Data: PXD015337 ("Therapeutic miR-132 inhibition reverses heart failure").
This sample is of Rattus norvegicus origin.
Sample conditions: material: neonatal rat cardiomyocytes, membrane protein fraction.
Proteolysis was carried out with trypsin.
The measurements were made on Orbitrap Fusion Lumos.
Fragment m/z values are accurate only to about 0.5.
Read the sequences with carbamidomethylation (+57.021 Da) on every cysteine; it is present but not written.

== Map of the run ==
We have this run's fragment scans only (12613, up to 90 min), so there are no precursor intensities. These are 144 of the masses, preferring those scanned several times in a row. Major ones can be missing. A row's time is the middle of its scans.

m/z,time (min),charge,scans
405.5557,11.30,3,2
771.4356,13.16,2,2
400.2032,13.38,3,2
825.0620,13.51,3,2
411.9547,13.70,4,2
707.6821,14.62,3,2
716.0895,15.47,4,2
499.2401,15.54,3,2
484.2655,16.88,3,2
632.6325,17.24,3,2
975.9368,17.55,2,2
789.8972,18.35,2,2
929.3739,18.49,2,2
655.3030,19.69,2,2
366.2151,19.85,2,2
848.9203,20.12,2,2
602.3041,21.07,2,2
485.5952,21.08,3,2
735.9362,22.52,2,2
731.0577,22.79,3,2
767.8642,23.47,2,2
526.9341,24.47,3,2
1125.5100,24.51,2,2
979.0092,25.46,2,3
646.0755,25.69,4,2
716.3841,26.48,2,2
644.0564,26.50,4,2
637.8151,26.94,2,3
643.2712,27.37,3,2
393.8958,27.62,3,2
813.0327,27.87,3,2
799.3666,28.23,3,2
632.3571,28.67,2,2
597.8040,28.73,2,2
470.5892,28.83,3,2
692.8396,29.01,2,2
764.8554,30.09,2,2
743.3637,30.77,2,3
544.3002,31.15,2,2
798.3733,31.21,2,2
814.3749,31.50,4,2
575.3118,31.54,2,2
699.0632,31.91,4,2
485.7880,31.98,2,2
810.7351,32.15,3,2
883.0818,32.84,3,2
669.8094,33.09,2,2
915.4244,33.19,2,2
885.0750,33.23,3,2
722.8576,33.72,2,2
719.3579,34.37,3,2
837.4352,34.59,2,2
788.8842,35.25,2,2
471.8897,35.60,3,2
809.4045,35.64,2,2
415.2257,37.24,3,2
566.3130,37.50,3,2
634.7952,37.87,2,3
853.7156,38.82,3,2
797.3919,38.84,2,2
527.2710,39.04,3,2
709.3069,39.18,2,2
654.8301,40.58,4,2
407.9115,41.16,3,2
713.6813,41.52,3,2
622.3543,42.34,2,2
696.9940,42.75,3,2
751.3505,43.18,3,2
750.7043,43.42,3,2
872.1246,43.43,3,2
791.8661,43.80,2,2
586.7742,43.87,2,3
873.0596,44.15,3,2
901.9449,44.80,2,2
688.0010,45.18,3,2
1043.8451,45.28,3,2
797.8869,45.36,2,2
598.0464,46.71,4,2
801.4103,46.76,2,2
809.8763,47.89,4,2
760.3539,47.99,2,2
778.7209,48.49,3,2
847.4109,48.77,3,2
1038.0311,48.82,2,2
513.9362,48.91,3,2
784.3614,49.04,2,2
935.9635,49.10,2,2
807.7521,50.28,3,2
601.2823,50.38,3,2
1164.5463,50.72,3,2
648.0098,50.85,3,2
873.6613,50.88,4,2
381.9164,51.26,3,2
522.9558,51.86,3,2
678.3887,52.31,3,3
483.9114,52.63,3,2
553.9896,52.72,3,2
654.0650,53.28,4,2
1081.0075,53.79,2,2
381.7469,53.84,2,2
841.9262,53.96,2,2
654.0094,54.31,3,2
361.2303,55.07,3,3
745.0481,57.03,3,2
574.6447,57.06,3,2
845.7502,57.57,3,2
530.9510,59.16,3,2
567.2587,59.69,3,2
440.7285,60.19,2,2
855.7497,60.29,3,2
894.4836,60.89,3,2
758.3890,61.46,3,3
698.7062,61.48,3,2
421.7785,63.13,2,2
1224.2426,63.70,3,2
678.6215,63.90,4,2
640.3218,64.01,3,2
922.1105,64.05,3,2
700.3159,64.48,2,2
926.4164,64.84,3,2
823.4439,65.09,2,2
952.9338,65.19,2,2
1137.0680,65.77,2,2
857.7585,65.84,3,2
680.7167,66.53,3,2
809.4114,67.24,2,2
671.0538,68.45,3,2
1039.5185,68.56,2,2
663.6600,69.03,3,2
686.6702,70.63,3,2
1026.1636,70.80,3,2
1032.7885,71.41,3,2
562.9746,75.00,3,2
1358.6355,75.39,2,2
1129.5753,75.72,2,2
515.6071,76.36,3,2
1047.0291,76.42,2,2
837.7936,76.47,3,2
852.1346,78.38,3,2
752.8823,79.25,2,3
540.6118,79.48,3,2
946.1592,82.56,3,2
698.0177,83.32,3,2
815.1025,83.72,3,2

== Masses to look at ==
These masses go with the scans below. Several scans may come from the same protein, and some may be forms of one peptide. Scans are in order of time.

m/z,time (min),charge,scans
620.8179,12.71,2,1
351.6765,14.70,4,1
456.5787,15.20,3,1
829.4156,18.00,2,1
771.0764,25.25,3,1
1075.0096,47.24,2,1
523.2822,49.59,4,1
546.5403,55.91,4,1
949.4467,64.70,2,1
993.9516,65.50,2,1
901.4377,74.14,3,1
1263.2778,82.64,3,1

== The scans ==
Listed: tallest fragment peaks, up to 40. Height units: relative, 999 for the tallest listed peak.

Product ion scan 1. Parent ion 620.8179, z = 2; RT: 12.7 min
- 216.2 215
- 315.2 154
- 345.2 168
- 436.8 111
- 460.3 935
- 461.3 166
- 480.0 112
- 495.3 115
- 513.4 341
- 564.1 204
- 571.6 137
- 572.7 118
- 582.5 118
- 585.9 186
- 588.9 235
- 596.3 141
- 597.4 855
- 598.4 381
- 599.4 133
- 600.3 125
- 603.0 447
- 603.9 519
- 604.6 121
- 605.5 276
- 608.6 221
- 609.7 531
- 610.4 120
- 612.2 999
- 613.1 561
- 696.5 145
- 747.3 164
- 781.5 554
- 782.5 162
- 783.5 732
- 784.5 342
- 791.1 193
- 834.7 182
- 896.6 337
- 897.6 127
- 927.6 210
Best match: NTEISVHPSTR (0.99)
Source protein: Vascular cell adhesion protein 1 (Vcam1, P29534)
Fragment ions:
* 216.2 = b2
* 345.2 = b3
* 460.3 = y4
* 461.3 = y4 isotope
* 513.4 = y9^2+
* 564.1 = y10^2+
* 597.4 = y5
* 598.4 = y5 isotope
* 612.2 = prec-18^2+
* 696.5 = y6
* 781.5 = b7
* 782.5 = b7 isotope
* 783.5 = y7
* 784.5 = y7 isotope
* 896.6 = y8
* 897.6 = y8 isotope

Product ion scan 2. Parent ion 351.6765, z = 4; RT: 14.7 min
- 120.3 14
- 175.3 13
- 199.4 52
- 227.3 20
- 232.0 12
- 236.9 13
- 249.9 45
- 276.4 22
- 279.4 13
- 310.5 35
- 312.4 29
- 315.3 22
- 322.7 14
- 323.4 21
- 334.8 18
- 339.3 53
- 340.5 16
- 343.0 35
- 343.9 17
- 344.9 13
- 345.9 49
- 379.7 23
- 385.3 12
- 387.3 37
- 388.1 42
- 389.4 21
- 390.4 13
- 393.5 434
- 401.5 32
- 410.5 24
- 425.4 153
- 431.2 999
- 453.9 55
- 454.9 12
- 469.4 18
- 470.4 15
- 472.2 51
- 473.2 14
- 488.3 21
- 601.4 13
Best match: LLRDSEAFCHR (0.99)
Source protein: Cartilage associated protein (Crtap, A0A096MK61)
Fragment ions:
* 199.4 = a2
* 227.3 = b2
* 249.9 = b4^2+
* 312.4 = y2
* 345.9 = y5^2+
* 393.5 = b7^2+ or y9^3+
* 410.5 = y6^2+
* 425.4 = y10-18^3+ or y10-17^3+
* 431.2 = y10^3+
* 453.9 = y7^2+
* 472.2 = y3
* 473.2 = y3 isotope

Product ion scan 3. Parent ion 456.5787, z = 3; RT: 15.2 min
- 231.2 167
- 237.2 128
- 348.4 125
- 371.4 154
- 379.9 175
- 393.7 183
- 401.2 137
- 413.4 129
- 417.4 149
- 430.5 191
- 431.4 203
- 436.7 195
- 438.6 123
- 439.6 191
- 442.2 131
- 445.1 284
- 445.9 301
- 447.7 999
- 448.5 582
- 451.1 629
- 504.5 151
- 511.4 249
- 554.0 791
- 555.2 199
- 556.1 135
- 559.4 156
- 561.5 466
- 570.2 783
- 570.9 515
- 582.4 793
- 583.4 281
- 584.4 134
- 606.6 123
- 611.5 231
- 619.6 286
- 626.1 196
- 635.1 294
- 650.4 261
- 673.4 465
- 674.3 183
Best match: RLCENIANHLK (0.99)
Source protein: Catalase (Cat, P04762)
Fragment ions:
* 348.4 = y6^2+
* 430.5 = b3
* 511.4 = y4
* 559.4 = b4
* 582.4 = y5
* 583.4 = y5 isotope
* 606.6 = y10^2+
* 611.5 = b10^2+
* 673.4 = b5
* 674.3 = b5 isotope

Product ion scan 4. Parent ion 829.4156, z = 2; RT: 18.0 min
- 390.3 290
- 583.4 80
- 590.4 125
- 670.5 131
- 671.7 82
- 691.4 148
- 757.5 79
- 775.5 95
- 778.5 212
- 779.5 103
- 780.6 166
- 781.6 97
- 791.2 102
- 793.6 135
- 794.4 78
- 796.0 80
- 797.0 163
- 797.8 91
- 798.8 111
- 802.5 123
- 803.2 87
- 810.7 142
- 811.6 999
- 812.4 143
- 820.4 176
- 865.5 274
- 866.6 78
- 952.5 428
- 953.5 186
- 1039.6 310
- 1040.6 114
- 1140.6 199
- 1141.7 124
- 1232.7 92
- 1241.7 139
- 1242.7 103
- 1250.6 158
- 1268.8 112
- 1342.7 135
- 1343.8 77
Best match: TTITTTSSSSTTVGSAR (0.99)
Source protein: Myeloid-associated differentiation marker (Myadm, Q6VBQ5)
Fragment ions:
* 390.3 = y4
* 590.4 = y6
* 691.4 = y7
* 775.5 = b8-18
* 778.5 = y8
* 779.5 = y8 isotope
* 793.6 = b8
* 794.4 = b8 isotope
* 820.4 = prec-18^2+
* 865.5 = y9
* 866.6 = y9 isotope
* 952.5 = y10
* 953.5 = y10 isotope
* 1039.6 = y11
* 1040.6 = y11 isotope
* 1140.6 = y12
* 1141.7 = y12 isotope
* 1241.7 = y13
* 1242.7 = y13 isotope
* 1250.6 = b13-18
* 1268.8 = b13
* 1342.7 = y14
* 1343.8 = y14 isotope

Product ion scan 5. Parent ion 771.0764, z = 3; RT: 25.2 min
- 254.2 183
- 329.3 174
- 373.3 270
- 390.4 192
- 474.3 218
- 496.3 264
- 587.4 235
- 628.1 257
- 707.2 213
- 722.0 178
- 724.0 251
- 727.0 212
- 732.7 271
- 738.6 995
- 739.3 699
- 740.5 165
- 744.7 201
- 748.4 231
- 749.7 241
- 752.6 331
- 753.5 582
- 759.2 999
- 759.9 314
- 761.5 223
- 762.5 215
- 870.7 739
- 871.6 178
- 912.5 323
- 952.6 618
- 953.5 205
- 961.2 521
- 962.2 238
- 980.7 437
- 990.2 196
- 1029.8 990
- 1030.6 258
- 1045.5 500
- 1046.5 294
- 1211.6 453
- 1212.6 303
Best match: PVTVTRTTITTTSSSSTTVGSAR (0.60)
Source protein: Myeloid-associated differentiation marker (Myadm, Q6VBQ5), if the peptide is right
Fragment ions:
* 373.3 = y4-17
* 390.4 = y4
* 628.1 = b12-18^2+
* 724.0 = b14^2+
* 761.5 = y8-17
* 952.6 = y10
* 953.5 = y10 isotope
* 961.2 = b19^2+
* 990.2 = b20^2+

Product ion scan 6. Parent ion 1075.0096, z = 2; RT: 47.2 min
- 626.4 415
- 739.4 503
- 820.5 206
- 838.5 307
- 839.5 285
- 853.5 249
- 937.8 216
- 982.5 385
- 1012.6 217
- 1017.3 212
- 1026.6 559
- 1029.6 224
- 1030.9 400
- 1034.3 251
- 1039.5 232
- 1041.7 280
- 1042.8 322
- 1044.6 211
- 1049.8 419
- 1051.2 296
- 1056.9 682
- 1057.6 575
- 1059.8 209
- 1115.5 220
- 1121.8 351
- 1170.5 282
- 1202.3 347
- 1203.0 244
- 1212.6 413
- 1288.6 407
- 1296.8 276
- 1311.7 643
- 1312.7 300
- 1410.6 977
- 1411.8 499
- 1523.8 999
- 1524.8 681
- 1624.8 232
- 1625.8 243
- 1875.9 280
Best match: SGRYEMEETEVVITSYQK (0.90)
Source protein: Non-muscle caldesmon (Cald1, Q62736)
Fragment ions:
* 626.4 = y5
* 739.4 = y6
* 820.5 = y7-18
* 838.5 = y7
* 853.5 = b7
* 937.8 = y8
* 982.5 = b8
* 1212.6 = b10
* 1296.8 = y11
* 1311.7 = b11
* 1312.7 = b11 isotope
* 1410.6 = b12
* 1411.8 = b12 isotope
* 1523.8 = b13
* 1524.8 = b13 isotope
* 1624.8 = b14
* 1625.8 = b14 isotope

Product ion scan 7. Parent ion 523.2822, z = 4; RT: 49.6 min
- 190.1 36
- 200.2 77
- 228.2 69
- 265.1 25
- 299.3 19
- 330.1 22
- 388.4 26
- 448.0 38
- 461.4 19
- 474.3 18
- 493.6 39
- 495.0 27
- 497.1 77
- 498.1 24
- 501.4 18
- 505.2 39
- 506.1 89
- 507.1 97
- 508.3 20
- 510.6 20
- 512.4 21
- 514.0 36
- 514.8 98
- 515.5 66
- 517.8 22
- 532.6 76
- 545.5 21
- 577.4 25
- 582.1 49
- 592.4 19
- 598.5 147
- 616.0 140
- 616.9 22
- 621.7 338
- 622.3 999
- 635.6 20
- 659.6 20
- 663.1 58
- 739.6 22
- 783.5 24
Best match: NLADKAPSMVAAAVTYSKPR (0.90)
Source protein: ATP synthase F(0) complex subunit g, mitochondrial (Atp5mg, Q6PDU7)
Fragment ions:
* 200.2 = a2
* 228.2 = b2
* 299.3 = b3
* 506.1 = b10-17^2+
* 582.1 = y11^2+
* 598.5 = y17^3+
* 616.0 = y18-18^3+ or y18-17^3+
* 621.7 = y18^3+
* 739.6 = y14^2+

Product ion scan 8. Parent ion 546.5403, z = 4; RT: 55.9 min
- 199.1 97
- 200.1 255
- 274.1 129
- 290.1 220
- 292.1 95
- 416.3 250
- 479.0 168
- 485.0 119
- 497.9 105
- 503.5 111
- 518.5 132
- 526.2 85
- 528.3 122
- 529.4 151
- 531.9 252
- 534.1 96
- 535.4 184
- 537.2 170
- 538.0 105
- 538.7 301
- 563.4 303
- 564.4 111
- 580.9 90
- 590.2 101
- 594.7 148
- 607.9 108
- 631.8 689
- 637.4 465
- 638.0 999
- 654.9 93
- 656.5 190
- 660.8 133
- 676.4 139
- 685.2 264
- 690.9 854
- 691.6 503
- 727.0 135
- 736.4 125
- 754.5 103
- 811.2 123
Best match: LCENIANHLKDAQLFIQR (0.99)
Source protein: Catalase (Cat, P04762)
Fragment ions:
* 274.1 = b2
* 416.3 = y3
* 503.5 = b13^3+
* 563.4 = y4
* 564.4 = y4 isotope
* 590.2 = b15^3+
* 594.7 = y15^3+
* 637.4 = y16^3+
* 654.9 = b11^2+
* 676.4 = y5
* 685.2 = y11^2+
* 754.5 = b13^2+
* 811.2 = b14^2+

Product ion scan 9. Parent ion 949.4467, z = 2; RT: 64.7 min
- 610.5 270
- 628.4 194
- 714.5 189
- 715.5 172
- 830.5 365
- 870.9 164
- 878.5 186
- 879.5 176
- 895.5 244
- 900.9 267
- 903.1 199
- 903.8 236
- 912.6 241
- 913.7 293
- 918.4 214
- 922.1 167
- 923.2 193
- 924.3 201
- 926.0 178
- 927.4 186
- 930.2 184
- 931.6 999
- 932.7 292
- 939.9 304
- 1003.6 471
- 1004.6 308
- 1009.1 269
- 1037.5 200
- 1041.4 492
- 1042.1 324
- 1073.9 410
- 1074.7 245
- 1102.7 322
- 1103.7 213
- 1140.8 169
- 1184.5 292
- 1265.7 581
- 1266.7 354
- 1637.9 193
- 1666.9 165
Best match: MEDSGIYVCEGVNLVGR (0.90)
Source protein: Vascular cell adhesion protein 1 (Vcam1, P29534)
Fragment ions:
* 714.5 = y7
* 895.5 = b8
* 939.9 = prec-18^2+
* 1003.6 = y9
* 1004.6 = y9 isotope
* 1037.5 = b9-18
* 1102.7 = y10
* 1103.7 = y10 isotope
* 1184.5 = b10
* 1265.7 = y11
* 1266.7 = y11 isotope
* 1637.9 = y15
* 1666.9 = b15

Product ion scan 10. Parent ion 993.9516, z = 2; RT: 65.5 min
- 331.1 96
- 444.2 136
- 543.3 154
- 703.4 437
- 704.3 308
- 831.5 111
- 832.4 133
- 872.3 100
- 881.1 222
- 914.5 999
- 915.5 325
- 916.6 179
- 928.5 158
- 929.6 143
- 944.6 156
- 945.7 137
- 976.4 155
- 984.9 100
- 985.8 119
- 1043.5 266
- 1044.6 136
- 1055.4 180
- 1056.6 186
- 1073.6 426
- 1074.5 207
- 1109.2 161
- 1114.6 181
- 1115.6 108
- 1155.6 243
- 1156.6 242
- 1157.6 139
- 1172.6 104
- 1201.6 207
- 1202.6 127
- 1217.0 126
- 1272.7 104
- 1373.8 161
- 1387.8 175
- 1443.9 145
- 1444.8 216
Best match: LIQNMDASAEPCTDFFK (0.90)
Source protein: Neprilysin (Mme, P07861)
Fragment ions:
* 881.1 = y15^2+
* 914.5 = y7
* 915.5 = y7 isotope
* 928.5 = y16-18^2+
* 944.6 = b9
* 984.9 = prec-18^2+
* 1043.5 = y8
* 1044.6 = y8 isotope
* 1056.6 = b10-17
* 1073.6 = b10
* 1074.5 = b10 isotope
* 1114.6 = y9
* 1115.6 = y9 isotope
* 1201.6 = y10
* 1202.6 = y10 isotope
* 1272.7 = y11
* 1387.8 = y12

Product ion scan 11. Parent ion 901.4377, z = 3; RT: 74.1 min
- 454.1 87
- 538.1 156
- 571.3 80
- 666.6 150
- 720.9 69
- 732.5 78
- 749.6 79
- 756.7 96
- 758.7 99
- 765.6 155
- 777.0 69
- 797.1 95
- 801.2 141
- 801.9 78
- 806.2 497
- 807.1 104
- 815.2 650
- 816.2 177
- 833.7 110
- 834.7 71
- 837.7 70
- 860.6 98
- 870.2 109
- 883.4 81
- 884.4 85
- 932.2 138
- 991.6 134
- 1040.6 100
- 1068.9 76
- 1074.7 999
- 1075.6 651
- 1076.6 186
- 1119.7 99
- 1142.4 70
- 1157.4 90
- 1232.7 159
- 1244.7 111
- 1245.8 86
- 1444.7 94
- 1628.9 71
Best match: LHEGAAVTMTCASEGLPAPEIFWSK (0.90)
Source protein: Vascular cell adhesion protein 1 (Vcam1, P29534)
Fragment ions:
* 454.1 = y7^2+
* 538.1 = y9^2+
* 720.9 = b14-18^2+
* 758.7 = b15^2+
* 806.2 = b16-18^2+
* 815.2 = b16^2+
* 837.7 = y15-18^2+
* 1068.9 = b21^2+
* 1074.7 = y9
* 1075.6 = y9 isotope
* 1142.4 = b22^2+
* 1244.7 = y11
* 1245.8 = y11 isotope
* 1628.9 = b16

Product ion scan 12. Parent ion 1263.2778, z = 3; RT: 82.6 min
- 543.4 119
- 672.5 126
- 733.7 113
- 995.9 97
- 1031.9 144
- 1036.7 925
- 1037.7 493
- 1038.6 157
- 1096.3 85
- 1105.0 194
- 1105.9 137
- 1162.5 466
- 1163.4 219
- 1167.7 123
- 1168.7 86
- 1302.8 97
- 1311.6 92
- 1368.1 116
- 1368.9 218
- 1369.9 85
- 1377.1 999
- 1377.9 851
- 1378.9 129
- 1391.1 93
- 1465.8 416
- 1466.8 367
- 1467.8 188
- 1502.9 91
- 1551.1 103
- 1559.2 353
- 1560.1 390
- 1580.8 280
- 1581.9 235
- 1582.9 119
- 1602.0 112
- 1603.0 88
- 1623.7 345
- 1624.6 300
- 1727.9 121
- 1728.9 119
Best match: LVLNRNPANYFAEVEQMAFDPSNMPPGIEPSPDK (0.90)
Source protein: Catalase (Cat, P04762)
Fragment ions:
* 543.4 = y5
* 672.5 = y6
* 733.7 = y14^2+
* 995.9 = b17^2+
* 1036.7 = y10
* 1037.7 = y10 isotope
* 1105.0 = b19^2+
* 1162.5 = b20^2+
* 1167.7 = y11
* 1168.7 = y11 isotope
* 1302.8 = b11
* 1311.6 = b23^2+
* 1377.1 = b24^2+
* 1465.8 = y14
* 1466.8 = y14 isotope
* 1502.9 = b13
* 1559.2 = b28^2+
* 1580.8 = y15
* 1581.9 = y15 isotope
* 1602.0 = b14
* 1603.0 = b14 isotope
* 1623.7 = b29^2+
* 1727.9 = y16
* 1728.9 = y16 isotope

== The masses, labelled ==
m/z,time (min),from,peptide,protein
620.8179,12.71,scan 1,NTEISVHPSTR,Vcam1
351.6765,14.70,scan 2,LLRDSEAFCHR,Crtap
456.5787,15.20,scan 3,RLCENIANHLK,Cat
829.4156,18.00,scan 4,TTITTTSSSSTTVGSAR,Myadm
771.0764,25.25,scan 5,PVTVTRTTITTTSSSSTTVGSAR (uncertain),"Myadm, if the peptide is right"
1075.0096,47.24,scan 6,SGRYEMEETEVVITSYQK,Cald1
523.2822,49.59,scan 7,NLADKAPSMVAAAVTYSKPR,Atp5mg
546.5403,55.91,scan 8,LCENIANHLKDAQLFIQR,Cat
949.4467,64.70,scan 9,MEDSGIYVCEGVNLVGR,Vcam1
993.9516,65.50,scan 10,LIQNMDASAEPCTDFFK,Mme
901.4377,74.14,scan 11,LHEGAAVTMTCASEGLPAPEIFWSK,Vcam1
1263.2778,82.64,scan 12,LVLNRNPANYFAEVEQMAFDPSNMPPGIEPSPDK,Cat

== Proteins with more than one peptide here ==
- Scans 1, 9 and 11: 3 peptides of Vascular cell adhesion protein 1 (Vcam1, P29534). These scans cover residues 225-260 and 283-299 of its 739 residues.
- Scans 3, 8 and 12: 3 peptides of Catalase (Cat, P04762). These scans cover residues 316-349 and 458-476 of its 527 residues.